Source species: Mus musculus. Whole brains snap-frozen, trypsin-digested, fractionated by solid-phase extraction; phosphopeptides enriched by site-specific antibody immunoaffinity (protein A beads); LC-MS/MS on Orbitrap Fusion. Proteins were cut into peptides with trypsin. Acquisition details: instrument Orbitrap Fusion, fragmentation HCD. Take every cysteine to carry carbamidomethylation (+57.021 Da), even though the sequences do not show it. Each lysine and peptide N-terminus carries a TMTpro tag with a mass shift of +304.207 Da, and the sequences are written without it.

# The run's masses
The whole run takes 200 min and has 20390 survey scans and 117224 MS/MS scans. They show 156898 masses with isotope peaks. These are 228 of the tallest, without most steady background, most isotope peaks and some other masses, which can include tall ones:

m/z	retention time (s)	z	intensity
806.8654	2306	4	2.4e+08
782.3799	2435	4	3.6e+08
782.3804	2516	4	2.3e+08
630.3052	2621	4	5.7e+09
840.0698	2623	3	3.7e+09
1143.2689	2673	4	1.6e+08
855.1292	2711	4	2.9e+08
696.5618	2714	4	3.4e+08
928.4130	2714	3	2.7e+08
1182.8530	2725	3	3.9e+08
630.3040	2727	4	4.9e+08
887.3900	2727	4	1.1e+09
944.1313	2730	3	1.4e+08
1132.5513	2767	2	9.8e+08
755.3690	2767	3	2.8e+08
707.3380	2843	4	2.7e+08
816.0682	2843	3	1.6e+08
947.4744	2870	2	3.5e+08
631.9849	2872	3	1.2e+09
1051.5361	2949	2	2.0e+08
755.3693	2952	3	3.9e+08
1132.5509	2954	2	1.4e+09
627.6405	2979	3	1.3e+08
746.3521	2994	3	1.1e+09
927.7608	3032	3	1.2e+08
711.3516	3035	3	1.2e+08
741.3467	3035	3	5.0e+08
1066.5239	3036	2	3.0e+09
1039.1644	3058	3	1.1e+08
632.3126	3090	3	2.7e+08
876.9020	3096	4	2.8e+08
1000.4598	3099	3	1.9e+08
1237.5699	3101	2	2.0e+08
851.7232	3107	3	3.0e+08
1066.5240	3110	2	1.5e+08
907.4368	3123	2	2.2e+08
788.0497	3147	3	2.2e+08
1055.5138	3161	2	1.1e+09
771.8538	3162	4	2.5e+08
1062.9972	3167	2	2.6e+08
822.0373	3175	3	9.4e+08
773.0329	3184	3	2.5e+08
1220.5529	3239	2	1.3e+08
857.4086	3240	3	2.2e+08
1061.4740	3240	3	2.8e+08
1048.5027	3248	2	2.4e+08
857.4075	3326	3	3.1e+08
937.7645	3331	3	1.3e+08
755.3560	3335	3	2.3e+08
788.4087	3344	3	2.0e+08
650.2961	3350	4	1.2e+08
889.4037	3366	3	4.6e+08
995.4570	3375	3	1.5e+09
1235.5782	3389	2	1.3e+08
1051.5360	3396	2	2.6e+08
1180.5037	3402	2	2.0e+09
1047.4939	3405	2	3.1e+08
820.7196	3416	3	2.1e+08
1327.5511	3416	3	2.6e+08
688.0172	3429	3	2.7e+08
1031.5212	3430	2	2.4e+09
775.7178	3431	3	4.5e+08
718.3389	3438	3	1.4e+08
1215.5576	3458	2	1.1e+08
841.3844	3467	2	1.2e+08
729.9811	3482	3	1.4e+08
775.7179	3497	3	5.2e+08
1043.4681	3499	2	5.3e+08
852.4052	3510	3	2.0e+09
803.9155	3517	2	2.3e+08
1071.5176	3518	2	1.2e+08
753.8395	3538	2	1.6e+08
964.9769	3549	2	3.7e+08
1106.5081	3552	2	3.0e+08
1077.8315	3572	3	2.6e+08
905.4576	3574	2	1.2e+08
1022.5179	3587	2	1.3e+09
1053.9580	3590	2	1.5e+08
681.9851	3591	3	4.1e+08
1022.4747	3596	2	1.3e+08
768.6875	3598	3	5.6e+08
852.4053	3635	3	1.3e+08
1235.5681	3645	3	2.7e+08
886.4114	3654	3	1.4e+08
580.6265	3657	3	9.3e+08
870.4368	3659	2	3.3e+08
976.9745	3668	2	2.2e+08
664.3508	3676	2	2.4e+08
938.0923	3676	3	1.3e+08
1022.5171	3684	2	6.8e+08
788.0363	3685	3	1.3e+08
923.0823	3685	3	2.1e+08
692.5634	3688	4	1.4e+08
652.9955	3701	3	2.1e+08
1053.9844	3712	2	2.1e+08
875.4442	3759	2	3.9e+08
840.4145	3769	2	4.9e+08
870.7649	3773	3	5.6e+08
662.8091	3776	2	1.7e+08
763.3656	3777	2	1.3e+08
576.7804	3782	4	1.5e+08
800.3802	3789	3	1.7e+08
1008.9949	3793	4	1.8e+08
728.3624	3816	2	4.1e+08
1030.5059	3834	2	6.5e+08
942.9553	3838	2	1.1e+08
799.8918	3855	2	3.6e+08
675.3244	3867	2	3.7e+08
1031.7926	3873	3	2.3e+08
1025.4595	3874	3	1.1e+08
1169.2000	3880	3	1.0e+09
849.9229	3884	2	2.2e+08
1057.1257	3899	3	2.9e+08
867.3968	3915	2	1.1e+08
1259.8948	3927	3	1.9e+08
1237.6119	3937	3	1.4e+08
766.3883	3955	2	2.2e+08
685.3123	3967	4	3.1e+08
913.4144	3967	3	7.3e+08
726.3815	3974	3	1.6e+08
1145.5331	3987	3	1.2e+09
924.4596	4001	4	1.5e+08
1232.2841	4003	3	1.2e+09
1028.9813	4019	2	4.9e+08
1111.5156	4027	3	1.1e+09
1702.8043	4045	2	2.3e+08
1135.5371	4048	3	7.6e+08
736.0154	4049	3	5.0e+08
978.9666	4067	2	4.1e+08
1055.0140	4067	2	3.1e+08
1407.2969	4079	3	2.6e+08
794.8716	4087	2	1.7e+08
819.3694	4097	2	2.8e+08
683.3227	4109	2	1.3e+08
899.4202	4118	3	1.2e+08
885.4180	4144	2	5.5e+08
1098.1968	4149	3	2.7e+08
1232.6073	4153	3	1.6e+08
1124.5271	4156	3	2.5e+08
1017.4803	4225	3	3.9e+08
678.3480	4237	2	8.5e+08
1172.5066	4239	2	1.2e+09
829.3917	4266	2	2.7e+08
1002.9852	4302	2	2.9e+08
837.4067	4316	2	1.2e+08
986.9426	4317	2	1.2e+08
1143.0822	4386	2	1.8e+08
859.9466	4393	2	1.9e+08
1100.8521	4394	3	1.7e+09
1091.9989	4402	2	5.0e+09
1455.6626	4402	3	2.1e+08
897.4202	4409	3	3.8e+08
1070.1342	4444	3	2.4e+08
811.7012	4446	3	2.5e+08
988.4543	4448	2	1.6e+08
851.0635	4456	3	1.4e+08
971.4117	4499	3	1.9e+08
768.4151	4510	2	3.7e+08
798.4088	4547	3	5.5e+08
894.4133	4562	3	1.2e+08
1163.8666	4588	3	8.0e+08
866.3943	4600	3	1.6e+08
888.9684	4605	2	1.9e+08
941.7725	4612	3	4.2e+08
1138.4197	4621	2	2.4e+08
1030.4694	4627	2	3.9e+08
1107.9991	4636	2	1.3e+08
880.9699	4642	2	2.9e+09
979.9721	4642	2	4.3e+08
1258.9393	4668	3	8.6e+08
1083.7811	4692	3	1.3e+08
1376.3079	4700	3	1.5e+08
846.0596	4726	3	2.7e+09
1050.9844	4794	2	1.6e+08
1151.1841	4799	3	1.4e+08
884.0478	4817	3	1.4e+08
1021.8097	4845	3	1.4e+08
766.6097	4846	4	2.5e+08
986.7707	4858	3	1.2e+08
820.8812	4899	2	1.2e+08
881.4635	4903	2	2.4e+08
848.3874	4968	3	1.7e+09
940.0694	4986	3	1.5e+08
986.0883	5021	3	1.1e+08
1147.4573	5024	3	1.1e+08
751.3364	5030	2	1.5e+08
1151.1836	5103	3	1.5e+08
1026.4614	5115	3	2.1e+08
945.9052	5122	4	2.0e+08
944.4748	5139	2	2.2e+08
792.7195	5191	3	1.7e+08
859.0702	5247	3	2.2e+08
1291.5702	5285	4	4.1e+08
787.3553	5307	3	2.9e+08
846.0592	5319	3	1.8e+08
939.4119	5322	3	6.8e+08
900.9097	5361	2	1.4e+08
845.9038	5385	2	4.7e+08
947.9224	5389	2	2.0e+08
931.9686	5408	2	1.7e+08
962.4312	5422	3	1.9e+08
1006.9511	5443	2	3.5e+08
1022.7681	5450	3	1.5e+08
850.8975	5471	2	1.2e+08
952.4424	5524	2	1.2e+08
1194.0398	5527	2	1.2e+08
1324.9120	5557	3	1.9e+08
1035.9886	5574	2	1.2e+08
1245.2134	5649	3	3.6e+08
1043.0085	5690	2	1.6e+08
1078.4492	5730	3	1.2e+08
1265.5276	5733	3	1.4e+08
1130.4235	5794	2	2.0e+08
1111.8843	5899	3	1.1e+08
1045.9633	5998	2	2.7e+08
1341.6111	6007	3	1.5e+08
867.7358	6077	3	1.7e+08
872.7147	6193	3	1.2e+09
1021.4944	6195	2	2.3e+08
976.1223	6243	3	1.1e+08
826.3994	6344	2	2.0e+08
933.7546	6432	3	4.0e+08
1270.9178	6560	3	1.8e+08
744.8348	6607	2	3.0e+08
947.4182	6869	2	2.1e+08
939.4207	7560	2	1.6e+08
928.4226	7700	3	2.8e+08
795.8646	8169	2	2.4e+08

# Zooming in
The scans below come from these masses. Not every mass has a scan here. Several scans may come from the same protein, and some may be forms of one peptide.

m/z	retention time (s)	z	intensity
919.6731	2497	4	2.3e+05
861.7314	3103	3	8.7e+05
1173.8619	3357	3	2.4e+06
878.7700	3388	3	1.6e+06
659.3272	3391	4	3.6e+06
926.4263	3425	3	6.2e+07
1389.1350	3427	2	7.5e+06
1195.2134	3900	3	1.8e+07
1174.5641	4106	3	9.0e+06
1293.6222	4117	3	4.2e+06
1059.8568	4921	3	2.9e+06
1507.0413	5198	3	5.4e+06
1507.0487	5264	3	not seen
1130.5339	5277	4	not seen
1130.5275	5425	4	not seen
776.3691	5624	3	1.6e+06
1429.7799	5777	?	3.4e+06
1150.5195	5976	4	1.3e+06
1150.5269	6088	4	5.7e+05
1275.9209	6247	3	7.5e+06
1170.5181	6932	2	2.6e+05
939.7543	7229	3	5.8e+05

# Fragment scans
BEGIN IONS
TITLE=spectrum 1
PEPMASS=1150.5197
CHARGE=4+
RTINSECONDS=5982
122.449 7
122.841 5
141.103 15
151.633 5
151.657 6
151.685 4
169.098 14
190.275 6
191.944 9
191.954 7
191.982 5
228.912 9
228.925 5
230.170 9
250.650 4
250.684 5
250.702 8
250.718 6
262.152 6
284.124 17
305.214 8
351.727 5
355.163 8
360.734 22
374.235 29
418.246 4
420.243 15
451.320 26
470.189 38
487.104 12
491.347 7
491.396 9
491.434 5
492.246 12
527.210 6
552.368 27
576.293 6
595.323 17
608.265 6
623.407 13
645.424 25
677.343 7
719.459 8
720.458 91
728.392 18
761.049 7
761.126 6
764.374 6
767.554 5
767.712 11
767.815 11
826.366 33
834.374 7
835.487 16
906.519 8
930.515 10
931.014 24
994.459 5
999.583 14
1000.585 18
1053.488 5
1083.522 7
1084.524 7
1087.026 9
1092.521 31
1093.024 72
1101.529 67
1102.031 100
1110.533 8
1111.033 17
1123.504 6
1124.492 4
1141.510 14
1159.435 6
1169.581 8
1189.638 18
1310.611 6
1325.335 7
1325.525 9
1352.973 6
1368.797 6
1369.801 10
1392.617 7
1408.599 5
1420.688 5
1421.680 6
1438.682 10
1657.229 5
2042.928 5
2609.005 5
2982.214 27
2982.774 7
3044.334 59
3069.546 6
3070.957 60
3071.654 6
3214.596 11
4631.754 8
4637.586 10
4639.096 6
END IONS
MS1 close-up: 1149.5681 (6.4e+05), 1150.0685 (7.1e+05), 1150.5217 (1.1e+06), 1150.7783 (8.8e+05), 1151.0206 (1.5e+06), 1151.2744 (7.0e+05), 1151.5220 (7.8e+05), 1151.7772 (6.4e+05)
Match: S[Phospho]PEQPAESDT[Phospho]PSELELSGHGPAAEASGAAGDPADADPATK
Conf.: 0.50
Other contenders: S[Phospho]PEQPAES[Phospho]DTPSELELSGHGPAAEASGAAGDPADADPATK 0.30; something unlisted 0.20
The fragments leave the site open.
What each peak is, assuming the first: int(DPA) (284.124) | intact tag (305.214) | y(4)-H2O++ (351.727) | int(PEQ) (355.163) | y(4)++ (360.734) | y(5)++ (418.246) | y(1) (451.320) | int(PADAD) (470.189) | y(2) (552.368) | y(9)++ (595.323) | y(3) (623.407) | y(4) (720.458) | b(4)-H3PO4 (728.392) | y(22)+++ (761.049) | b(4) (826.366) | y(5) (835.487) | y(6) (906.519) | b(6) (994.459) | b(7) (1123.504) | y(9) (1189.638) | b(10)-H3PO4 (1408.599)

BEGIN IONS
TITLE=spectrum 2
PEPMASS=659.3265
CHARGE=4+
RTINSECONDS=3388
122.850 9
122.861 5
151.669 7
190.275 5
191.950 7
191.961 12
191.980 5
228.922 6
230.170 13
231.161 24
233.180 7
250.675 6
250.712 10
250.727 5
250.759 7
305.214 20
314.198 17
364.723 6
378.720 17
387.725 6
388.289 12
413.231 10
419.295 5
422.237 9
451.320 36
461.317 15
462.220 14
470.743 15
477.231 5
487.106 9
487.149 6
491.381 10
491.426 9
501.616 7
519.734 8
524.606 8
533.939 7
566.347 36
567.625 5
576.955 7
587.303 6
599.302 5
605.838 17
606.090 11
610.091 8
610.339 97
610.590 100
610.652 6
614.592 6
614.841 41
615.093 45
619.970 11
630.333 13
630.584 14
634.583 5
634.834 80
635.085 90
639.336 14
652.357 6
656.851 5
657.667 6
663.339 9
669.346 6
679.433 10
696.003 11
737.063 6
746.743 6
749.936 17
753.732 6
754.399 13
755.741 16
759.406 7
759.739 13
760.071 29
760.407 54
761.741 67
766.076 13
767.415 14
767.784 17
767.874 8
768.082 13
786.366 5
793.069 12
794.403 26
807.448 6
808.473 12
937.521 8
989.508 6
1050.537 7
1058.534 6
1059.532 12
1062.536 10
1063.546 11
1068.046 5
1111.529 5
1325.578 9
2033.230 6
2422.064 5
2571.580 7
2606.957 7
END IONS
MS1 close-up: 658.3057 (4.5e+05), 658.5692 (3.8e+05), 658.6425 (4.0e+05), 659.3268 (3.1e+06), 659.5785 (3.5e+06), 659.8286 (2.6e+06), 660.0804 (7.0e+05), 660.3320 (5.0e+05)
Match: RPS[Phospho]ES[Phospho]DKEEELDK
Conf.: 0.99
What each peak is: b(1)++ (231.161) | intact tag (305.214) | b(3)-H3PO4++ (314.198) | b(4)-H3PO4++ (378.720) | y(1) (451.320) | b(1) (461.317) | b(5)-H3PO4++ (462.220) | b(6)-H3PO4++ (519.734) | y(2) (566.347) | precursor-H3PO4++++ (634.834) | precursor-H3PO4++++ isotope (635.085) | y(3) (679.433) | y(7)++ (749.936) | y(8)++ (807.448) | y(4) (808.473) | y(5) (937.521)

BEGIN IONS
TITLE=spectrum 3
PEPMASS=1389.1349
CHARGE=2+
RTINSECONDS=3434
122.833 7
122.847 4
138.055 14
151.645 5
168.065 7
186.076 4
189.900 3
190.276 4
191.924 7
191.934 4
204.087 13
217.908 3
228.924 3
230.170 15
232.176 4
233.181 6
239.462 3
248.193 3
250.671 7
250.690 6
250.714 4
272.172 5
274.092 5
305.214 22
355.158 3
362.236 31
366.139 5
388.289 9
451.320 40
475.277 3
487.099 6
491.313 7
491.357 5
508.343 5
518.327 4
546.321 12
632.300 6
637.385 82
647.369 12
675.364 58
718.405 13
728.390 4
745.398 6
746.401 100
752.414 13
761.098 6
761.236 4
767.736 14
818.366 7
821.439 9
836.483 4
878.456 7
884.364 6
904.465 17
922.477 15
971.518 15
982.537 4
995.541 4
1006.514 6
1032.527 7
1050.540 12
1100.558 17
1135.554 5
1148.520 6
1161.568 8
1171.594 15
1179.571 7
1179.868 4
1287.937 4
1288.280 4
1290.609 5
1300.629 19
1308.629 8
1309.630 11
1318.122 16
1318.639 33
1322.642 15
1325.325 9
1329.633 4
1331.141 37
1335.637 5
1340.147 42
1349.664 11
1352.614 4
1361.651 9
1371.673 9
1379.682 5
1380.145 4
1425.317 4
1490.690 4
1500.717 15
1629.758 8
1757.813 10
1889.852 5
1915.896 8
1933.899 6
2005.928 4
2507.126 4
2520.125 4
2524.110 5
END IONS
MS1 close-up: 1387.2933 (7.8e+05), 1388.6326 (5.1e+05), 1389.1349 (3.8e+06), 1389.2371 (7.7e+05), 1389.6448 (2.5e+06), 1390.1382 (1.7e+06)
Match: GPSEAPQEAEAEEGATS[Phospho]DGEK
Conf.: 0.95
What each peak is: intact tag (305.214) | b(1) (362.236) | y(1) (451.320) | a(3) (518.327) | b(3) (546.321) | y(3) (637.385) | a(4) (647.369) | b(4) (675.364) | a(5) (718.405) | b(5)-H2O (728.390) | b(5) (746.401) | y(4) (752.414) | y(5)-H3PO4 (821.439) | y(6)-H3PO4 (922.477) | b(7) (971.518) | y(8)-H3PO4 (1050.540) | b(8) (1100.558) | y(8) (1148.520) | b(9) (1171.594) | b(10) (1300.629) | y(10)-H3PO4 (1308.629) | y(10)-H3PO4 isotope (1309.630) | precursor-H3PO4++ (1340.147) | b(11) (1371.673) | b(12) (1500.717) | b(13) (1629.758) | b(15) (1757.813) | y(16)-H3PO4 (1933.899)

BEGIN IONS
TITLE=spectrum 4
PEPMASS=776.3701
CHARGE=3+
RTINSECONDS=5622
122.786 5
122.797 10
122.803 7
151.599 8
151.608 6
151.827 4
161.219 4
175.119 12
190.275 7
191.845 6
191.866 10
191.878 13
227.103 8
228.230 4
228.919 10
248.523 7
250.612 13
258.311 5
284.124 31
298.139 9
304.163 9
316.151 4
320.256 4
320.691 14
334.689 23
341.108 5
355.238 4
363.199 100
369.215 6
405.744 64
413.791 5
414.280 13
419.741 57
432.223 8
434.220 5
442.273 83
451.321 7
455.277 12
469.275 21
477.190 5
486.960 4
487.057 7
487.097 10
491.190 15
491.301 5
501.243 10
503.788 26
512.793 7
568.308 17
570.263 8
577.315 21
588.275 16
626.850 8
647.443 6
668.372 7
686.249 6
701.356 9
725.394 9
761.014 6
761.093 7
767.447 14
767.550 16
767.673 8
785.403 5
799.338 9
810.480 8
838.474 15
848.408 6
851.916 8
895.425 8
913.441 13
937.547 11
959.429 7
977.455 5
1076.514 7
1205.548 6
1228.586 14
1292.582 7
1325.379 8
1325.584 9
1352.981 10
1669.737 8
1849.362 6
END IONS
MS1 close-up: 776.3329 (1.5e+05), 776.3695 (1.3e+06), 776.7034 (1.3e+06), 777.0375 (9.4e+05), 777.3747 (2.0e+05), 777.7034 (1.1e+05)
Match: HPEGIVSEVEM[Oxidation]LSS[Phospho]QER
Conf.: 0.95
Other contenders: HPEGIVSEVEM[Oxidation]LS[Phospho]SQER 0.05
The fragments leave the site open.
What each peak is, assuming the first: y(1) (175.119) | int(PE) (227.103) | int(PEG) (284.124) | int(VSE-H2O) (298.139) | y(2) (304.163) | int(VSE) (316.151) | b(3)++ (334.689) | b(4)++ (363.199) | a(1) (414.280) | b(5)++ (419.741) | y(3) (432.223) | b(1) (442.273) | b(6)++ (469.275) | y(4)-H3PO4 (501.243) | b(7)-H2O++ (503.788) | b(7)++ (512.793) | b(8)-H2O++ (568.308) | b(8)++ (577.315) | y(5)-H3PO4 (588.275) | b(9)++ (626.850) | b(3) (668.372) | y(5) (686.249) | y(6)-H3PO4 (701.356) | b(4) (725.394) | y(6) (799.338) | a(5) (810.480) | b(5) (838.474) | b(6) (937.547) | y(9)-H3PO4 (1076.514) | y(10)-H3PO4 (1205.548) | y(11)-H3PO4 (1292.582)

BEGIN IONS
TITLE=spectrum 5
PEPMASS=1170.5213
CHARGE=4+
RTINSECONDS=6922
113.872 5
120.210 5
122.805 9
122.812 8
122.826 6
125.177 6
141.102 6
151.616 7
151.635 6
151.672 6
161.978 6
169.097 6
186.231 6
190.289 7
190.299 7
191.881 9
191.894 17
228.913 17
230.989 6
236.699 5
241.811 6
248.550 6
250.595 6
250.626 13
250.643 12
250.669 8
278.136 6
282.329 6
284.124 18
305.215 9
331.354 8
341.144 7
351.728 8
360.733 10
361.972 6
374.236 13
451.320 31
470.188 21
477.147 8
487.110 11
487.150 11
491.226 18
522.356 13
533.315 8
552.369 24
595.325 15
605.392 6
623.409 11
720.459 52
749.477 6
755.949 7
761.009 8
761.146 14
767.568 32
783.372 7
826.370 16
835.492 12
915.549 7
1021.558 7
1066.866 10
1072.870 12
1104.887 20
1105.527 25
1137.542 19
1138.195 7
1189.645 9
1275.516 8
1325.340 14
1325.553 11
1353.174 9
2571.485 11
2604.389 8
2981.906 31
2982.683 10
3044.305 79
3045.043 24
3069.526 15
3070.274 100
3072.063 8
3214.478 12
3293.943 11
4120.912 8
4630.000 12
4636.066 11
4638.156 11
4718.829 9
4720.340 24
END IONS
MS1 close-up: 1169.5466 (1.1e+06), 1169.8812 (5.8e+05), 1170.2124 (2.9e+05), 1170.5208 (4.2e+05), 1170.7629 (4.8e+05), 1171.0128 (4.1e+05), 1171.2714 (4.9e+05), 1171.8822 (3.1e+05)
Match: S[Phospho]PEQPAESDT[Phospho]PS[Phospho]ELELSGHGPAAEASGAAGDPADADPATK
Conf.: 0.15
Other contenders: S[Phospho]PEQPAESDT[Phospho]PSELELS[Phospho]GHGPAAEASGAAGDPADADPATK 0.10; S[Phospho]PEQPAESDT[Phospho]PSELELSGHGPAAEAS[Phospho]GAAGDPADADPATK 0.10; S[Phospho]PEQPAES[Phospho]DT[Phospho]PSELELSGHGPAAEASGAAGDPADADPATK 0.05; something unlisted 0.60
The fragments leave the site open.
What each peak is, assuming the first: intact tag (305.215) | y(4)-H2O++ (351.728) | y(4)++ (360.733) | y(1) (451.320) | y(2) (552.369) | y(9)++ (595.325) | y(3)-H2O (605.392) | y(3) (623.409) | y(4) (720.459) | b(4) (826.370) | y(5) (835.492) | y(7) (1021.558) | y(9) (1189.645) | b(9) (1325.553)

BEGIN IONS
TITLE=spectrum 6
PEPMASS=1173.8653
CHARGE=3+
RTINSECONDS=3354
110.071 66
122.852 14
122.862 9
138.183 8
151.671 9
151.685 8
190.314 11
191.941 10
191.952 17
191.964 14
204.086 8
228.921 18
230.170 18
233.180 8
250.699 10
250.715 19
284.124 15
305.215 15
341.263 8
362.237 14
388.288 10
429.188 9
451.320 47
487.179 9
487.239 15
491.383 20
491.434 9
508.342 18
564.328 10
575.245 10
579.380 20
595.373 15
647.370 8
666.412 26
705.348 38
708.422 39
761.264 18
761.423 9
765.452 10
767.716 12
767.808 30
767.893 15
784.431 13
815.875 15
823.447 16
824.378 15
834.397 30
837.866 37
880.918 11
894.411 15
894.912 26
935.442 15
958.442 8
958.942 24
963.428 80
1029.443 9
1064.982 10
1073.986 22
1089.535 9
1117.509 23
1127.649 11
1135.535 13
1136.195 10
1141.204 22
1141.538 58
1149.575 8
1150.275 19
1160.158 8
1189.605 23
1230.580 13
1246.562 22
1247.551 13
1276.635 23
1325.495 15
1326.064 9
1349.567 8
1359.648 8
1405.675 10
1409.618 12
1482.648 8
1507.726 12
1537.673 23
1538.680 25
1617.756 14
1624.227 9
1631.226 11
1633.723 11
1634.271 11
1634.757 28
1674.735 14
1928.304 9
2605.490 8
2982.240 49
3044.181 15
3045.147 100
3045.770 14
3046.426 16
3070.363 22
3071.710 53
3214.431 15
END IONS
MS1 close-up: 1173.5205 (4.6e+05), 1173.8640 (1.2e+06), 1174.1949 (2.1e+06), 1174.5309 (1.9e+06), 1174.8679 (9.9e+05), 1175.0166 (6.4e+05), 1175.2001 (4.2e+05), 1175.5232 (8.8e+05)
Match: GGGGGDEEPGEYQHIQTESPES[Phospho]ADEQK
Conf.: 0.85
Other contenders: GGGGGDEEPGEYQHIQTES[Phospho]PESADEQK 0.10
The fragments leave the site open.
What each peak is, assuming the first: imm H (110.071) | int(EPG) (284.124) | intact tag (305.215) | b(1) (362.237) | int(YQH) (429.188) | y(1) (451.320) | int(PGEYQ) (575.245) | y(2) (579.380) | b(6) (705.348) | y(3) (708.422) | y(4) (823.447) | b(7) (834.397) | b(14)++ (837.866) | b(15)++ (894.411) | b(15)++ isotope (894.912) | a(8) (935.442) | b(16)++ (958.442) | b(8) (963.428) | b(18)-NH3++ (1064.982) | b(10) (1117.509) | precursor-H3PO4+++ (1141.204) | precursor-H3PO4+++ isotope (1141.538) | y(8)-H3PO4 (1189.605) | b(11) (1246.562) | y(9)-H3PO4 (1276.635) | y(10)-H3PO4 (1405.675) | b(12) (1409.618) | b(13) (1537.673) | b(13) isotope (1538.680) | b(14) (1674.735)

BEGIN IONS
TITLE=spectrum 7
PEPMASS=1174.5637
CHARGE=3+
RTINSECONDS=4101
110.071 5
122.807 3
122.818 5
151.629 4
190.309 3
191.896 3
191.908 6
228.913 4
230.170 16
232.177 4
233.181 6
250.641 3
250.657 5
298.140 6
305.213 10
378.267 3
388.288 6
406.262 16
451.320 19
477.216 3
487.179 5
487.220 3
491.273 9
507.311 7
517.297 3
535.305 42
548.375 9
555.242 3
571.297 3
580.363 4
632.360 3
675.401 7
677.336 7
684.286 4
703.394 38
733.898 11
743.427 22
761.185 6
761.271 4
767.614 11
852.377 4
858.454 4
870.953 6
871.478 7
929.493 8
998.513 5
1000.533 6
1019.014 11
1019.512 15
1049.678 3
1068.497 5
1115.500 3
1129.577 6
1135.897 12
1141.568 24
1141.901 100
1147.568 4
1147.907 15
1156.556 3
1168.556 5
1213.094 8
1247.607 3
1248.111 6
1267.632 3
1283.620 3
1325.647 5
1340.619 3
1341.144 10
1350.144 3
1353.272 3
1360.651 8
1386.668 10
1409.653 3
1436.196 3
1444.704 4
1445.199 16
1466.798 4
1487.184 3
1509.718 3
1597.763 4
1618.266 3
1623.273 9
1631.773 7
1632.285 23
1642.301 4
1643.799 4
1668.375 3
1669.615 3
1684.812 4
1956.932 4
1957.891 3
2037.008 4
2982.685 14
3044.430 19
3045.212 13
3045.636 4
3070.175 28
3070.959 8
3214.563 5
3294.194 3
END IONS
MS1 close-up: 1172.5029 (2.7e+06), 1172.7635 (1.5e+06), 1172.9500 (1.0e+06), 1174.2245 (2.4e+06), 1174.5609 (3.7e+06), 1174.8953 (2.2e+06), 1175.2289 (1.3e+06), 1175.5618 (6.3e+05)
Match: TEPAPAEEQEPAEGTDQARLS[Phospho]ADYEK picked at isotope +1
Conf.: 0.99
What each peak is: int(EPA) (298.140) | intact tag (305.213) | a(1) (378.267) | b(1) (406.262) | y(1) (451.320) | a(2) (507.311) | b(2)-H2O (517.297) | b(2) (535.305) | int(PAEEQ) (555.242) | y(2) (580.363) | b(3) (632.360) | a(4) (675.401) | int(PAEEQE) (684.286) | b(4) (703.394) | y(10)-H3PO4++ (733.898) | y(3) (743.427) | y(4) (858.454) | b(6) (871.478) | y(5) (929.493) | y(6)-H3PO4 (998.513) | b(7) (1000.533) | y(16)-H3PO4++ (1019.014) | y(16)-H3PO4++ isotope (1019.512) | b(8) (1129.577) | precursor-H3PO4+++ (1141.568) | precursor-H3PO4+++ isotope (1141.901) | b(19)++ (1156.556) | precursor-NH3+++ (1168.556) | b(20)++ (1213.094) | b(21)-H3PO4++ (1247.607) | b(21)-H3PO4++ isotope (1248.111) | y(22)-H3PO4++ (1360.651) | b(10) (1386.668) | y(22)++ (1409.653) | y(24)-H3PO4++ (1444.704) | y(24)-H3PO4++ isotope (1445.199) | y(10)-H3PO4 (1466.798) | y(16)-H3PO4 (2037.008)

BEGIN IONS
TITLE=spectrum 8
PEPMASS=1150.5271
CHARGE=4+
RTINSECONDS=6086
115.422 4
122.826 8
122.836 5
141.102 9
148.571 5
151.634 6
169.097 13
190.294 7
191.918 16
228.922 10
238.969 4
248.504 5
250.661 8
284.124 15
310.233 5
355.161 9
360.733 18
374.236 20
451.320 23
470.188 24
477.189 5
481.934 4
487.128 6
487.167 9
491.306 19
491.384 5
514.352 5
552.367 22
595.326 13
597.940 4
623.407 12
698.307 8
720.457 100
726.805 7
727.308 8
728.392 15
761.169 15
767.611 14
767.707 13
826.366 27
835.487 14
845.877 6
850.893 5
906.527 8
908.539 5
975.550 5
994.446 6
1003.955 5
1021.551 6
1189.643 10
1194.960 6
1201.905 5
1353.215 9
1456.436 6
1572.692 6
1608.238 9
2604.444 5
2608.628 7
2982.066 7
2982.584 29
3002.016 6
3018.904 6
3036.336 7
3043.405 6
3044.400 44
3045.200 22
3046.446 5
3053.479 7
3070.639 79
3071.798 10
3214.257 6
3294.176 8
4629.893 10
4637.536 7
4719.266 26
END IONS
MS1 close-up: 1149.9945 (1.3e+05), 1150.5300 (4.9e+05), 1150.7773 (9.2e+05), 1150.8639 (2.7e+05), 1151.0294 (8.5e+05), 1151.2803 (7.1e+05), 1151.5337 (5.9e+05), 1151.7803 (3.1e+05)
Match: S[Phospho]PEQPAESDT[Phospho]PSELELSGHGPAAEASGAAGDPADADPATK
Conf.: 0.40
Other contenders: S[Phospho]PEQPAES[Phospho]DTPSELELSGHGPAAEASGAAGDPADADPATK 0.25; S[Phospho]PEQPAESDTPS[Phospho]ELELSGHGPAAEASGAAGDPADADPATK 0.10; S[Phospho]PEQPAESDTPSELELS[Phospho]GHGPAAEASGAAGDPADADPATK 0.05; something unlisted 0.20
The fragments leave the site open.
What each peak is, assuming the first: int(DPA) (284.124) | int(PEQ) (355.161) | y(4)++ (360.733) | y(1) (451.320) | int(PADAD) (470.188) | y(2) (552.367) | y(9)++ (595.326) | y(3) (623.407) | b(3) (698.307) | y(4) (720.457) | b(4)-H3PO4 (728.392) | b(4) (826.366) | y(5) (835.487) | y(6) (906.527) | b(6) (994.446) | y(7) (1021.551) | y(9) (1189.643)

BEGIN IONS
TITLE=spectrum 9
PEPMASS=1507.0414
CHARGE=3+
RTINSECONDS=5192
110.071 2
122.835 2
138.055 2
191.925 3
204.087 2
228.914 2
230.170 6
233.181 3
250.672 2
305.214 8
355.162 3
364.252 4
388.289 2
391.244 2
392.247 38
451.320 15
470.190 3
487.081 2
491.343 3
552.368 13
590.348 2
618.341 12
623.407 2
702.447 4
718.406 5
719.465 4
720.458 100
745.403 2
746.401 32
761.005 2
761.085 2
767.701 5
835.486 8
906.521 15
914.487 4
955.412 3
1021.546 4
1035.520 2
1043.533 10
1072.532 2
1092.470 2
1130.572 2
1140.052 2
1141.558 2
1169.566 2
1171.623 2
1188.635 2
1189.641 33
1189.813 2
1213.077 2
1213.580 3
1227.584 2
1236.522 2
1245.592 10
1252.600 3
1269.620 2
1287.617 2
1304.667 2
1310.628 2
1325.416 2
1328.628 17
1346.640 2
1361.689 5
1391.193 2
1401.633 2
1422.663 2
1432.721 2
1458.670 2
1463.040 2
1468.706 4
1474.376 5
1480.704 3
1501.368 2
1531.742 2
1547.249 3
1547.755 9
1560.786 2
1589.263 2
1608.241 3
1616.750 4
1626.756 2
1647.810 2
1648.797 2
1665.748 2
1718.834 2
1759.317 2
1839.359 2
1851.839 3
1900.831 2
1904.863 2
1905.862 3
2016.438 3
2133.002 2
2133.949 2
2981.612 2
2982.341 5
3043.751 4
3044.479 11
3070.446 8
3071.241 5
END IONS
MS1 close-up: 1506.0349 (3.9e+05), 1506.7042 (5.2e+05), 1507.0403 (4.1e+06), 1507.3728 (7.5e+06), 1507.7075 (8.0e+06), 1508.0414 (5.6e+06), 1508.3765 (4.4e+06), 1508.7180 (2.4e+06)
Match: SPEQPAESDT[Phospho]PSELELSGHGPAAEASGAAGDPADADPATK
Conf.: 0.55
Other contenders: SPEQPAESDTPS[Phospho]ELELSGHGPAAEASGAAGDPADADPATK 0.40
The fragments leave the site open.
What each peak is, assuming the first: imm H (110.071) | intact tag (305.214) | int(PEQ) (355.162) | a(1) (364.252) | b(1) (392.247) | y(1) (451.320) | int(PADAD) (470.190) | y(2) (552.368) | a(3) (590.348) | b(3) (618.341) | y(3) (623.407) | y(4)-H2O (702.447) | a(4) (718.406) | y(4) (720.458) | b(4) (746.401) | y(5) (835.486) | y(6) (906.521) | b(6) (914.487) | y(7) (1021.546) | b(7) (1043.533) | y(21)++ (1072.532) | b(8) (1130.572) | y(23)++ (1169.566) | y(9)-H2O (1171.623) | y(9) (1189.641) | y(24)++ (1213.077) | y(24)++ isotope (1213.580) | b(9)-H2O (1227.584) | b(9) (1245.592) | y(25)++ (1269.620) | y(10) (1304.667) | b(10)-H3PO4 (1328.628) | y(11) (1361.689) | y(12) (1432.721) | precursor-H3PO4+++ (1474.376) | precursor-NH3+++ (1501.368) | y(30)++ (1547.249) | y(30)++ isotope (1547.755) | y(14) (1560.786) | b(31)-H3PO4++ (1616.750) | y(15) (1647.810) | b(31)++ (1665.748)

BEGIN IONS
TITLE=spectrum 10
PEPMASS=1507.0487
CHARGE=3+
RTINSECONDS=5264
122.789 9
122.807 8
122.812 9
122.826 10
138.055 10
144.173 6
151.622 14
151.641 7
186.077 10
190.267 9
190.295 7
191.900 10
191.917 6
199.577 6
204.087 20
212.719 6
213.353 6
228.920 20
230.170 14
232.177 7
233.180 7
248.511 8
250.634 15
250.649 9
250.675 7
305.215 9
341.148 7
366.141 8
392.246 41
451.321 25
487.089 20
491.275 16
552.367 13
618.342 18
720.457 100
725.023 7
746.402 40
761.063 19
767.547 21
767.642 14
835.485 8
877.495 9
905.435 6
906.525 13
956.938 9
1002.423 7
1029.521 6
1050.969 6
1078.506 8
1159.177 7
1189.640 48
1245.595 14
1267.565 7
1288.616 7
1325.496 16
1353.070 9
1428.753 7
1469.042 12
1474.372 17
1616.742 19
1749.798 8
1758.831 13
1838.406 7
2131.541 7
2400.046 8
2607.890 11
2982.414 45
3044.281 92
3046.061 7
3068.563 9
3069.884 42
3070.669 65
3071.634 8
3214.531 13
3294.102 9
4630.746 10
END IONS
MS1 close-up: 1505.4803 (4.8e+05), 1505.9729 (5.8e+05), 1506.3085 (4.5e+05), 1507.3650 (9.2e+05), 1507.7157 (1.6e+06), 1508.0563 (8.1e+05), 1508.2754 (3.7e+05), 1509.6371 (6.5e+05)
Match: SPEQPAESDT[Phospho]PSELELSGHGPAAEASGAAGDPADADPATK
Conf.: 0.35
Other contenders: SPEQPAESDTPSELELSGHGPAAEAS[Phospho]GAAGDPADADPATK 0.20; SPEQPAESDTPS[Phospho]ELELSGHGPAAEASGAAGDPADADPATK 0.15; SPEQPAESDTPSELELS[Phospho]GHGPAAEASGAAGDPADADPATK 0.15
The fragments leave the site open.
What each peak is, assuming the first: intact tag (305.215) | int(AGDP) (341.148) | b(1) (392.246) | y(1) (451.321) | y(2) (552.367) | b(3) (618.342) | y(4) (720.457) | b(4) (746.402) | y(5) (835.485) | y(6) (906.525) | y(9) (1189.640) | b(9) (1245.595) | precursor-H3PO4+++ (1474.372) | b(31)-H3PO4++ (1616.742) | b(33)++ (1749.798)

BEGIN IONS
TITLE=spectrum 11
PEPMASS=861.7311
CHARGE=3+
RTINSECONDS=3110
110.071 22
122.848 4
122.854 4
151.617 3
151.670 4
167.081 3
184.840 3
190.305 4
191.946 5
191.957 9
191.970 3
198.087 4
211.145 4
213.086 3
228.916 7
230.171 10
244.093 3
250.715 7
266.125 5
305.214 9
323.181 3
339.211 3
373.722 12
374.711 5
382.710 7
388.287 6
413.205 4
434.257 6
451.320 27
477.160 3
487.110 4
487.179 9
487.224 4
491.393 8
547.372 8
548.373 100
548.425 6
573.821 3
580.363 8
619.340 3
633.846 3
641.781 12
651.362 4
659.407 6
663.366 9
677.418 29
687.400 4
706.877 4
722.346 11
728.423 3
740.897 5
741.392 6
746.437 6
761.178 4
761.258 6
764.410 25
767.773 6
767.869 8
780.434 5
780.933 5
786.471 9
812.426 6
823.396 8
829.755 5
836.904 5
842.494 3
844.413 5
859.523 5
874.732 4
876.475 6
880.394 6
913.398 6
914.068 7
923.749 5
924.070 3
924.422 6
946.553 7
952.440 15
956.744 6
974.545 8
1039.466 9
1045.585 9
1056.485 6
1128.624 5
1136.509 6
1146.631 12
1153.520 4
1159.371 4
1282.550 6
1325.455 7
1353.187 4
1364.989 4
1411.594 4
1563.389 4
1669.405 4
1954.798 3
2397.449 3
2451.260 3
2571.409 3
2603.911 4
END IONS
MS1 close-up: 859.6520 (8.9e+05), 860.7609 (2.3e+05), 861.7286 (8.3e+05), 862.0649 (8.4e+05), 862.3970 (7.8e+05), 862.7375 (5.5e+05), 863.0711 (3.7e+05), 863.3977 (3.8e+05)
Match: CQETESNEEQSIS[Phospho]PEK
Conf.: 0.99
What each peak is: intact tag (305.214) | y(3)++ (339.211) | y(4)-H3PO4++ (373.722) | y(1) (451.320) | y(2) (580.363) | y(3)-H2O (659.407) | y(3) (677.418) | b(3) (722.346) | y(4)-H3PO4 (746.437) | b(4) (823.396) | y(4) (844.413) | y(5)-H3PO4 (859.523) | y(6)-H3PO4 (946.553) | b(5) (952.440) | b(6) (1039.466) | b(7) (1153.520) | b(8) (1282.550) | b(9) (1411.594)

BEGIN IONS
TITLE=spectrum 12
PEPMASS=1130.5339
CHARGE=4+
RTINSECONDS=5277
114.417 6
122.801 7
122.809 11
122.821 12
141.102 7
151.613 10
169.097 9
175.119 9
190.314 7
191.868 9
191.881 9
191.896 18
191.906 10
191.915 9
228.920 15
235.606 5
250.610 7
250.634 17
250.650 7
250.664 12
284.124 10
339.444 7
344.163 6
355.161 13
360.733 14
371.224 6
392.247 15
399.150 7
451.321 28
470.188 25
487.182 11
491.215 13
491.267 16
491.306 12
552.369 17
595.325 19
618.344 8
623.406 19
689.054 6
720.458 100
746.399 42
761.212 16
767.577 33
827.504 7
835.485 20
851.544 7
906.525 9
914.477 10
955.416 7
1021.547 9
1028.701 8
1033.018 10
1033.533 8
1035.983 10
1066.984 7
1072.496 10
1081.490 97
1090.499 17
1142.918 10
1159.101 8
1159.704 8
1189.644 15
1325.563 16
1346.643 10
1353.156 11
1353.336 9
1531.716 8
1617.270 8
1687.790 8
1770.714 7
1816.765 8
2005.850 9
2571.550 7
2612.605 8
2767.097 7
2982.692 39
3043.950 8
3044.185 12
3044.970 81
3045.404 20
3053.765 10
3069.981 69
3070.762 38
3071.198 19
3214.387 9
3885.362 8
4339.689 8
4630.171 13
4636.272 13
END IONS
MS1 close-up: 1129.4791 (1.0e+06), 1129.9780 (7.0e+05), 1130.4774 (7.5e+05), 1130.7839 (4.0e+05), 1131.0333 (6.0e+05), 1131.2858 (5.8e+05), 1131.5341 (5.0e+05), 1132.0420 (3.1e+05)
Match: SPEQPAES[Phospho]DTPSELELSGHGPAAEASGAAGDPADADPATK
Conf.: 0.25
Other contenders: SPEQPAESDTPS[Phospho]ELELSGHGPAAEASGAAGDPADADPATK 0.20; SPEQPAESDTPSELELS[Phospho]GHGPAAEASGAAGDPADADPATK 0.20; SPEQPAESDTPSELELSGHGPAAEAS[Phospho]GAAGDPADADPATK 0.20; something unlisted 0.15
The fragments leave the site open.
What each peak is, assuming the first: int(DPA) (284.124) | int(PEQ) (355.161) | y(4)++ (360.733) | b(1) (392.247) | int(DPAD) (399.150) | y(1) (451.321) | int(PADAD) (470.188) | y(2) (552.369) | y(9)++ (595.325) | b(3) (618.344) | y(3) (623.406) | y(4) (720.458) | b(4) (746.399) | y(5) (835.485) | y(6) (906.525) | y(7) (1021.547) | y(9) (1189.644) | b(9) (1325.563)

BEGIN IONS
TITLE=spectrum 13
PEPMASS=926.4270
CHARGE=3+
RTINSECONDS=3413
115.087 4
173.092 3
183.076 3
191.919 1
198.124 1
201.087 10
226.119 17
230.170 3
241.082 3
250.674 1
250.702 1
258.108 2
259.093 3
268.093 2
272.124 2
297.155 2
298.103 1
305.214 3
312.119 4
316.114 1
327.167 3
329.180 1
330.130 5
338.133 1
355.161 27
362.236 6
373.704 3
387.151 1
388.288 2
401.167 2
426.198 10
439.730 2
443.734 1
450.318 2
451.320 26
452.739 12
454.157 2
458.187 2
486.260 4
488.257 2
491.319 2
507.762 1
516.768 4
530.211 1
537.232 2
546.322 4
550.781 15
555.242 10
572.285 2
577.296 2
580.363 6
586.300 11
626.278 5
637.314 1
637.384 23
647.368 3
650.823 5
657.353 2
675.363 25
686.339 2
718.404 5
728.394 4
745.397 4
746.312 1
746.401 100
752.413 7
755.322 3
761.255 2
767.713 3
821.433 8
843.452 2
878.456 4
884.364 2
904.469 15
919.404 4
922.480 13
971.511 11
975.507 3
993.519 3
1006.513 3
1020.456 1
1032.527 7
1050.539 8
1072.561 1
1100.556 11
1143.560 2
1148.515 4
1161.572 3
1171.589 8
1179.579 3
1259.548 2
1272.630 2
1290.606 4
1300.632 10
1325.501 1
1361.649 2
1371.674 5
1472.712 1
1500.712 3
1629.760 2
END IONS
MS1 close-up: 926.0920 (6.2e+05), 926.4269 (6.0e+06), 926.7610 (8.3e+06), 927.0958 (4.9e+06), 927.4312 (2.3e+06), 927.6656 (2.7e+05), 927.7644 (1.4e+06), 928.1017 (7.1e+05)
The same neutral mass as scan 3, in a different charge state and at about the same time. The peaks in common include that scan's b(10), b(11), b(12), b(13), y(1), y(3), y(4) and y(8).
Match: GPSEAPQEAEAEEGATS[Phospho]DGEK
Conf.: 0.98
What each peak is: int(AT) (173.092) | int(EA-H2O) (183.076) | int(PQ-CO) (198.124) | int(EA) (201.087) | int(PQ) (226.119) | int(EE-H2O) (241.082) | int(QE) (258.108) | int(EE) (259.093) | int(AEA) (272.124) | int(APQ) (297.155) | int(EEG-H2O) (298.103) | intact tag (305.214) | int(EAE-H2O) (312.119) | int(EEG) (316.114) | int(EAE) (330.130) | int(PQE) (355.161) | b(1) (362.236) | int(AEEG) (387.151) | int(EAEA) (401.167) | int(EAPQ) (426.198) | y(1) (451.320) | int(QEAE) (458.187) | b(3) (546.322) | int(PQEAE) (555.242) | y(2) (580.363) | int(PQEAEA) (626.278) | y(3) (637.384) | a(4) (647.368) | b(4)-H2O (657.353) | b(4) (675.363) | a(5) (718.404) | b(5)-H2O (728.394) | b(5) (746.401) | y(4) (752.413) | y(5)-H3PO4 (821.433) | b(6) (843.452) | y(5) (919.404) | y(6)-H3PO4 (922.480) | b(7) (971.511) | y(7)-H3PO4 (993.519) | y(6) (1020.456) | y(8)-H3PO4 (1050.539) | a(8) (1072.561) | b(8) (1100.556) | y(8) (1148.515) | b(9) (1171.589) | y(9)-H3PO4 (1179.579) | y(9)-H2O (1259.548) | b(10) (1300.632) | b(11) (1371.674) | a(12) (1472.712) | b(12) (1500.712) | b(13) (1629.760)

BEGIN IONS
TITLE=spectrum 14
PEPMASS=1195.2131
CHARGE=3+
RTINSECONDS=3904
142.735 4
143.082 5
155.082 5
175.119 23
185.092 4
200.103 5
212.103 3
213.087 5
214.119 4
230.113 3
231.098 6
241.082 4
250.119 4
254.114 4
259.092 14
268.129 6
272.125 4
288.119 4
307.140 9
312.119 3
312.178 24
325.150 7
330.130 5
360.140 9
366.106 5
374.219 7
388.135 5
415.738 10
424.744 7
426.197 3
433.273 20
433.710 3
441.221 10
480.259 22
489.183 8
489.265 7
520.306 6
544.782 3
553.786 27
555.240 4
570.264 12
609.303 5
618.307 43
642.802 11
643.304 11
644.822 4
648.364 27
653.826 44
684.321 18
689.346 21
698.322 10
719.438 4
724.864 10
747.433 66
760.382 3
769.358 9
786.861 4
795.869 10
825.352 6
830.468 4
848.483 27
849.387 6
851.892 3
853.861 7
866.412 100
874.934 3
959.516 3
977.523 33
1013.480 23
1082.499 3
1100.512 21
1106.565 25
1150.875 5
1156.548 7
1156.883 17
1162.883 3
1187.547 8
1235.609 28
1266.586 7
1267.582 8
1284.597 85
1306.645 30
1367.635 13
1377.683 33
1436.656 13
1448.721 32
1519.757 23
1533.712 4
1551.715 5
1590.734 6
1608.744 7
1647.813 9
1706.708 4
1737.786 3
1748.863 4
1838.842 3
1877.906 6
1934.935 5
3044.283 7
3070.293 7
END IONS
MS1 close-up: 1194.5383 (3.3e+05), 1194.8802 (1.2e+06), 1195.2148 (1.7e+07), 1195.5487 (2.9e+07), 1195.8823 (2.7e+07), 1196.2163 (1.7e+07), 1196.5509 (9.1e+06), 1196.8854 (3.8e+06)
Match: QSQVTEEEAAAAQTEGPST[Phospho]PSSFPAQEEHR
Conf.: 0.99
What each peak is: int(AA) (143.082) | int(GP) (155.082) | y(1) (175.119) | int(PS) (185.092) | int(AQ) (200.103) | int(QT-H2O) (212.103) | int(TE-H2O) (213.087) | int(AAA) (214.119) | int(QT) (230.113) | int(TE) (231.098) | int(EE-H2O) (241.082) | int(EAA-H2O) (254.114) | int(EE) (259.092) | int(EAA) (272.125) | int(TEG) (288.119) | int(EEA-H2O) (312.119) | y(2) (312.178) | int(EEA) (330.130) | int(TEE) (360.140) | int(PST[Phospho]) (366.106) | int(EEE) (388.135) | int(PAQE) (426.197) | b(1) (433.273) | y(7)++ (433.710) | y(3) (441.221) | int(TEEE) (489.183) | b(2) (520.306) | int(PAQEE) (555.240) | y(4) (570.264) | y(11)++ (642.802) | y(11)++ isotope (643.304) | b(3) (648.364) | y(12)-H3PO4++ (684.321) | y(5) (698.322) | a(4) (719.438) | b(4) (747.433) | y(6) (769.358) | y(14)++ (825.352) | b(5)-H2O (830.468) | b(5) (848.483) | y(7)-NH3 (849.387) | y(15)++ (853.861) | y(7) (866.412) | b(6)-H2O (959.516) | b(6) (977.523) | y(8) (1013.480) | y(9)-H2O (1082.499) | y(9) (1100.512) | b(7) (1106.565) | y(10) (1187.547) | b(8) (1235.609) | y(11)-H2O (1266.586) | y(11)-NH3 (1267.582) | y(11) (1284.597) | b(9) (1306.645) | y(12)-H3PO4 (1367.635) | b(10) (1377.683) | b(11) (1448.721) | b(12) (1519.757) | y(14)-H3PO4 (1551.715) | y(15)-H3PO4 (1608.744) | b(13) (1647.813) | y(15) (1706.708) | y(16)-H3PO4 (1737.786) | b(14) (1748.863) | y(17)-H3PO4 (1838.842) | b(15) (1877.906) | b(16) (1934.935)

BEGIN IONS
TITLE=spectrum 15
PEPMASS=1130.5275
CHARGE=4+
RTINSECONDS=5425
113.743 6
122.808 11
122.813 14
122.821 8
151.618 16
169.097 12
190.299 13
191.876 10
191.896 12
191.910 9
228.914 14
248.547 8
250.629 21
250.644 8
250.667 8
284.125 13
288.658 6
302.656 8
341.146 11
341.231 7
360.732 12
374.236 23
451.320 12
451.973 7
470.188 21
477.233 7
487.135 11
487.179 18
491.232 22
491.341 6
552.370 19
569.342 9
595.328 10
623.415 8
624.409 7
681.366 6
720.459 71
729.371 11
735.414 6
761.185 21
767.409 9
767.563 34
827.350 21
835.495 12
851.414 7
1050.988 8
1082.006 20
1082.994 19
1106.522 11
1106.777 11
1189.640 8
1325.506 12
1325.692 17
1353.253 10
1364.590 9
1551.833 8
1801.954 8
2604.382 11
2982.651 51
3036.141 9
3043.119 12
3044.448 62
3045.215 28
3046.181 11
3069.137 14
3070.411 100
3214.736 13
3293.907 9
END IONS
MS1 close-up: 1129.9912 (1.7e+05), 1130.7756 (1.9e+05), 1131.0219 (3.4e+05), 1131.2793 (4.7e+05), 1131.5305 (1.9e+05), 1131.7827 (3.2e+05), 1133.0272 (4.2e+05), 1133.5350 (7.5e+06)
Match: SPEQPAESDT[Phospho]PSELELSGHGPAAEASGAAGDPADADPATK
Conf.: 0.20
Other contenders: S[Phospho]PEQPAESDTPSELELSGHGPAAEASGAAGDPADADPATK 0.15; SPEQPAES[Phospho]DTPSELELSGHGPAAEASGAAGDPADADPATK 0.10; SPEQPAESDTPSELELS[Phospho]GHGPAAEASGAAGDPADADPATK 0.05; something unlisted 0.50
The fragments leave the site open.
What each peak is, assuming the first: y(4)++ (360.732) | y(1) (451.320) | y(2) (552.370) | y(9)++ (595.328) | y(3) (623.415) | y(4) (720.459) | b(4)-NH3 (729.371) | y(5) (835.495) | y(16)-NH3++ (851.414) | y(9) (1189.640)

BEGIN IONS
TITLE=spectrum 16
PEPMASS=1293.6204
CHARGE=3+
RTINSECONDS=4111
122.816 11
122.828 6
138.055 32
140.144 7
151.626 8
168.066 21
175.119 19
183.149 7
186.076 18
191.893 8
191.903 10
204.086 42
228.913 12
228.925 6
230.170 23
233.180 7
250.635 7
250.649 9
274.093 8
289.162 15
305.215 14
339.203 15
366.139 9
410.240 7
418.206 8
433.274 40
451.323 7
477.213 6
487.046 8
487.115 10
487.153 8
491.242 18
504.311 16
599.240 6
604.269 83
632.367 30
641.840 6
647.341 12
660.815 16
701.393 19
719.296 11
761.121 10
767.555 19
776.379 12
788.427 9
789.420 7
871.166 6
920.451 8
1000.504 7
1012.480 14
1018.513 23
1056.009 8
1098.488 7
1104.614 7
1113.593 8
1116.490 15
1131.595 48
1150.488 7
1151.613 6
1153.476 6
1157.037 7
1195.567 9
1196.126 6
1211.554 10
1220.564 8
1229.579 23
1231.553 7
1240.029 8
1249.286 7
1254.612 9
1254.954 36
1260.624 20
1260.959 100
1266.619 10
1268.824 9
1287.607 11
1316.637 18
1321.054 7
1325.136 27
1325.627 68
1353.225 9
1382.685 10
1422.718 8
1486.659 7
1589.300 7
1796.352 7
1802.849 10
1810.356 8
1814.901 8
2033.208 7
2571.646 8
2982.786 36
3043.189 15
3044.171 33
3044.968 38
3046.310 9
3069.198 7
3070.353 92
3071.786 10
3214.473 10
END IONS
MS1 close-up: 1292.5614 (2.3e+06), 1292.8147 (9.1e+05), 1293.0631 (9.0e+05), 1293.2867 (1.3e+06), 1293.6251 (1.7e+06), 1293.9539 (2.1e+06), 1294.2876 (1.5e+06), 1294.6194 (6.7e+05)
Match: QAQS[Phospho]STEIPLQAESGQGTEEEAAKDGEENR picked at isotope +1
Conf.: 0.50
Other contenders: QAQS[Phospho]STEIPLQ[Deamidated]AESGQGTEEEAAKDGEENR 0.25; QAQSS[Phospho]TEIPLQAESGQGTEEEAAKDGEENR picked at isotope +1 0.15; QAQSST[Phospho]EIPLQAESGQGTEEEAAKDGEENR picked at isotope +1 0.05
What each peak is, assuming the first: y(1) (175.119) | y(2) (289.162) | intact tag (305.215) | int(PLQ) (339.203) | int(PLQA) (410.240) | y(3) (418.206) | b(1) (433.274) | b(2) (504.311) | y(5) (604.269) | b(3) (632.367) | y(9)++ (647.341) | b(4)-H3PO4 (701.393) | y(6) (719.296) | y(11)++ (776.379) | b(5)-H3PO4 (788.427) | y(16)++ (1012.480) | b(7)-H3PO4 (1018.513) | b(7)-H2O (1098.488) | b(7) (1116.490) | b(8)-H3PO4 (1131.595) | b(8)-H2O (1211.554) | b(8) (1229.579) | precursor-H3PO4+++ (1260.624) | precursor-H3PO4+++ isotope (1260.959) | precursor-NH3+++ (1287.607) | y(22)++ (1325.136) | y(22)++ isotope (1325.627) | y(10) (1422.718)

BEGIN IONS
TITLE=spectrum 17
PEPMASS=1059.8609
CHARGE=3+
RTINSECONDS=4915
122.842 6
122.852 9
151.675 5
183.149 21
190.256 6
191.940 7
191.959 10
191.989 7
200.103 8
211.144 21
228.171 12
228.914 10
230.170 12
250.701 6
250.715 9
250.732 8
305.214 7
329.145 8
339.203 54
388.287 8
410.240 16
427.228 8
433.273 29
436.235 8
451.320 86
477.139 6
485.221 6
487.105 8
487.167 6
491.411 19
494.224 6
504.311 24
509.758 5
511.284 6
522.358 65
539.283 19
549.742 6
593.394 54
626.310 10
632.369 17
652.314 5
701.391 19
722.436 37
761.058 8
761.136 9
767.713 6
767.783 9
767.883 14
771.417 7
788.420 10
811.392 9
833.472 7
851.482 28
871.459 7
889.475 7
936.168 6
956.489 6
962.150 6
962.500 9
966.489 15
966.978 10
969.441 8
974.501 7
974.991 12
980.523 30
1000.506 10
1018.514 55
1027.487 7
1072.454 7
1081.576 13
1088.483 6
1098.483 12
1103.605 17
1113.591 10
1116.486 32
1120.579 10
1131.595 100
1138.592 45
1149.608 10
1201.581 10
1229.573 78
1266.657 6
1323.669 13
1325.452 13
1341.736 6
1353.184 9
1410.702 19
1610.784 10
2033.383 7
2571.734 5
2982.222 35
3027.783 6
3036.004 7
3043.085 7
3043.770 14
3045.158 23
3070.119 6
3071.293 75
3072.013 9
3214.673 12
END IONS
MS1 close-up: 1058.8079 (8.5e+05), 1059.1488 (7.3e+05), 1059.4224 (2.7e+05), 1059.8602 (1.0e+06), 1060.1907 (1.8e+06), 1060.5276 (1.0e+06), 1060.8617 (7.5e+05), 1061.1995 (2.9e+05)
Match: QAQS[Phospho]STEIPLQAESGQGTEEEAAK
Conf.: 0.85
Other contenders: QAQSS[Phospho]TEIPLQAESGQGTEEEAAK 0.10
The fragments leave the site open.
What each peak is, assuming the first: int(IP-CO) (183.149) | int(AQ) (200.103) | int(IP) (211.144) | intact tag (305.214) | int(QAE) (329.145) | int(PLQ) (339.203) | int(PLQA) (410.240) | b(1) (433.273) | y(1) (451.320) | b(2) (504.311) | y(2) (522.358) | int(PLQAE) (539.283) | y(3) (593.394) | int(PLQAES) (626.310) | b(3) (632.369) | b(4)-H3PO4 (701.391) | y(4) (722.436) | b(5)-H3PO4 (788.420) | y(5)-H2O (833.472) | y(5) (851.482) | b(6)-H3PO4 (889.475) | y(16)-NH3++ (966.489) | b(6)-H2O (969.441) | y(16)++ (974.991) | y(6) (980.523) | b(7)-H3PO4 (1018.514) | y(7) (1081.576) | b(7)-H2O (1098.483) | b(7) (1116.486) | y(8)-H2O (1120.579) | b(8)-H3PO4 (1131.595) | y(8) (1138.592) | a(8) (1201.581) | b(8) (1229.573) | y(9) (1266.657) | y(10) (1323.669) | b(10)-H3PO4 (1341.736) | y(11) (1410.702) | y(13) (1610.784)

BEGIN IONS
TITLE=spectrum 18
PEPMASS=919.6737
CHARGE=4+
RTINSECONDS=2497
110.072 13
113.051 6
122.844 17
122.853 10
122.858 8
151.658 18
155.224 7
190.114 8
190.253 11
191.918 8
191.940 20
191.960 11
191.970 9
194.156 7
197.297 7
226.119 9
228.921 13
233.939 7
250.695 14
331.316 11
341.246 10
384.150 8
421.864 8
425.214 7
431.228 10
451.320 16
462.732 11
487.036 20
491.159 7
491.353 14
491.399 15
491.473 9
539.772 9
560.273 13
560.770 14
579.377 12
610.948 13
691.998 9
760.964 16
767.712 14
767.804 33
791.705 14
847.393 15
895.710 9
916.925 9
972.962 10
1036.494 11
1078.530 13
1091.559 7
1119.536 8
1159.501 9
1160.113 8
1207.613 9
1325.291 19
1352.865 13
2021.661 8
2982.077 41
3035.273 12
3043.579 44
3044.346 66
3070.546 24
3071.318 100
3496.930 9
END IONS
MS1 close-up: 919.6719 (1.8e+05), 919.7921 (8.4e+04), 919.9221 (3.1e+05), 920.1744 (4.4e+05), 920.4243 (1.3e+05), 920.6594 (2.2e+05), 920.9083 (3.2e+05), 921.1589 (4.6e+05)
Compared with scan 6, the neutral mass is about 156.09 Da heavier. The peaks in common include that scan's y(1) and y(2). Moved by the same mass, divided by the ion's charge: scan 6's b(8) to 1119.536 (b(9) here), b(16)++ to 1036.494 (b(17)++ here).
Match: RGGGGGDEEPGEYQHIQTES[Phospho]PESADEQK
Conf.: 0.80
Other contenders: RGGGGGDEEPGEYQHIQT[Phospho]ESPESADEQK 0.10
The fragments leave the site open.
What each peak is, assuming the first: imm H (110.072) | b(7)++ (431.228) | y(1) (451.320) | b(9)++ (560.273) | b(9)++ isotope (560.770) | y(2) (579.377) | b(15)+++ (610.948) | b(14)++ (847.393) | b(17)++ (1036.494) | b(9) (1119.536) | y(8) (1207.613)

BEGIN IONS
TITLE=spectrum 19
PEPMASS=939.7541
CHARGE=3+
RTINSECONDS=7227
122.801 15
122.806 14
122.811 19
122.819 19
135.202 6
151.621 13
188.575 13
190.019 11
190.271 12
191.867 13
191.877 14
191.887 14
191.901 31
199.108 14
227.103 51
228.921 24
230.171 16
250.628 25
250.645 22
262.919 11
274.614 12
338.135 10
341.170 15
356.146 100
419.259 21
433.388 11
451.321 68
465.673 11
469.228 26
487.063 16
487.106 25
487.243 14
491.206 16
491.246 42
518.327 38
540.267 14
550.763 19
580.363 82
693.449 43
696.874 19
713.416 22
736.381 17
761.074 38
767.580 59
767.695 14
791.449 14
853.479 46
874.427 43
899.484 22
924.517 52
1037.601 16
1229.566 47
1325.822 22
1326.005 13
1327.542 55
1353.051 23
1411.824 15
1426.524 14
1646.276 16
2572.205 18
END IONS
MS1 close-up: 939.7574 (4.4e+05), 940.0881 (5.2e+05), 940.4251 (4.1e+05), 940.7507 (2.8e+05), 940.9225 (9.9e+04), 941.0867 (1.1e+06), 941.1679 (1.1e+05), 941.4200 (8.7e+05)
Match: GESSAS[Phospho]S[Phospho]PEEPEEIACLEK
Conf.: 0.90
What each peak is: int(PEE-H2O) (338.135) | int(PEE) (356.146) | y(1) (451.321) | int(PEEI) (469.228) | int(PEEIA) (540.267) | y(2) (580.363) | y(3) (693.449) | y(9)++ (696.874) | b(5) (736.381) | y(4) (853.479) | y(5) (924.517) | y(6) (1037.601) | b(10)-H3PO4 (1327.542)

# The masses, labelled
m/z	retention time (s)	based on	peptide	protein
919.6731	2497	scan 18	RGGGGGDEEPGEYQHIQTES[Phospho]PESADEQK (site uncertain)	Akap12
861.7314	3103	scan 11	CQETESNEEQSIS[Phospho]PEK	Akap12
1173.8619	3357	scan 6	GGGGGDEEPGEYQHIQTESPES[Phospho]ADEQK (site uncertain)	Akap12
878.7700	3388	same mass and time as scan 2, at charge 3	RPS[Phospho]ES[Phospho]DKEEELDK	Akap12
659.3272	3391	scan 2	RPS[Phospho]ES[Phospho]DKEEELDK	Akap12
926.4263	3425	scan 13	GPSEAPQEAEAEEGATS[Phospho]DGEK	Akap12
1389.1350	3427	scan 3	GPSEAPQEAEAEEGATS[Phospho]DGEK	Akap12
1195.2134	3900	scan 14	QSQVTEEEAAAAQTEGPST[Phospho]PSSFPAQEEHR	Akap12
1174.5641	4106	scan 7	TEPAPAEEQEPAEGTDQARLS[Phospho]ADYEK picked at isotope +1	Akap12
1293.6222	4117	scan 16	QAQS[Phospho]STEIPLQAESGQGTEEEAAKDGEENR picked at isotope +1 (modification uncertain)	Akap12
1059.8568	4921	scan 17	QAQS[Phospho]STEIPLQAESGQGTEEEAAK (site uncertain)	Akap12
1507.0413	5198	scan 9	SPEQPAESDT[Phospho]PSELELSGHGPAAEASGAAGDPADADPATK (site uncertain)	Akap12
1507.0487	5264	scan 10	SPEQPAESDT[Phospho]PSELELSGHGPAAEASGAAGDPADADPATK (site uncertain)	Akap12
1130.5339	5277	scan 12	SPEQPAES[Phospho]DTPSELELSGHGPAAEASGAAGDPADADPATK (site uncertain)	Akap12
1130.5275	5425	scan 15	SPEQPAESDT[Phospho]PSELELSGHGPAAEASGAAGDPADADPATK (only a guess)	Akap12, if the peptide is right
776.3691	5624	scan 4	HPEGIVSEVEM[Oxidation]LSS[Phospho]QER (site uncertain)	Akap12
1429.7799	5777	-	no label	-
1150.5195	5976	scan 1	S[Phospho]PEQPAESDT[Phospho]PSELELSGHGPAAEASGAAGDPADADPATK (site uncertain)	Akap12
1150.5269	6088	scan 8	S[Phospho]PEQPAESDT[Phospho]PSELELSGHGPAAEASGAAGDPADADPATK (site uncertain)	Akap12
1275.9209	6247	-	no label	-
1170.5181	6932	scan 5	S[Phospho]PEQPAESDT[Phospho]PS[Phospho]ELELSGHGPAAEASGAAGDPADADPATK (only a guess)	Akap12, if the peptide is right
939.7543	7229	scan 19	GESSAS[Phospho]S[Phospho]PEEPEEIACLEK	Akap12

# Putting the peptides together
- Scans 1, 2, 3, 4, 6, 7, 8, 9, 10, 11, 12, 13, 14, 16, 17, 18 and 19: 12 peptides of A-kinase anchor protein 12 (Akap12, Q9WTQ5). These scans cover residues 11-50, 231-260, 330-355, 476-492, 521-588, 611-623, 1173-1202 and 1280-1295 of its 1684 residues. Scans 5 and 15 may belong here too.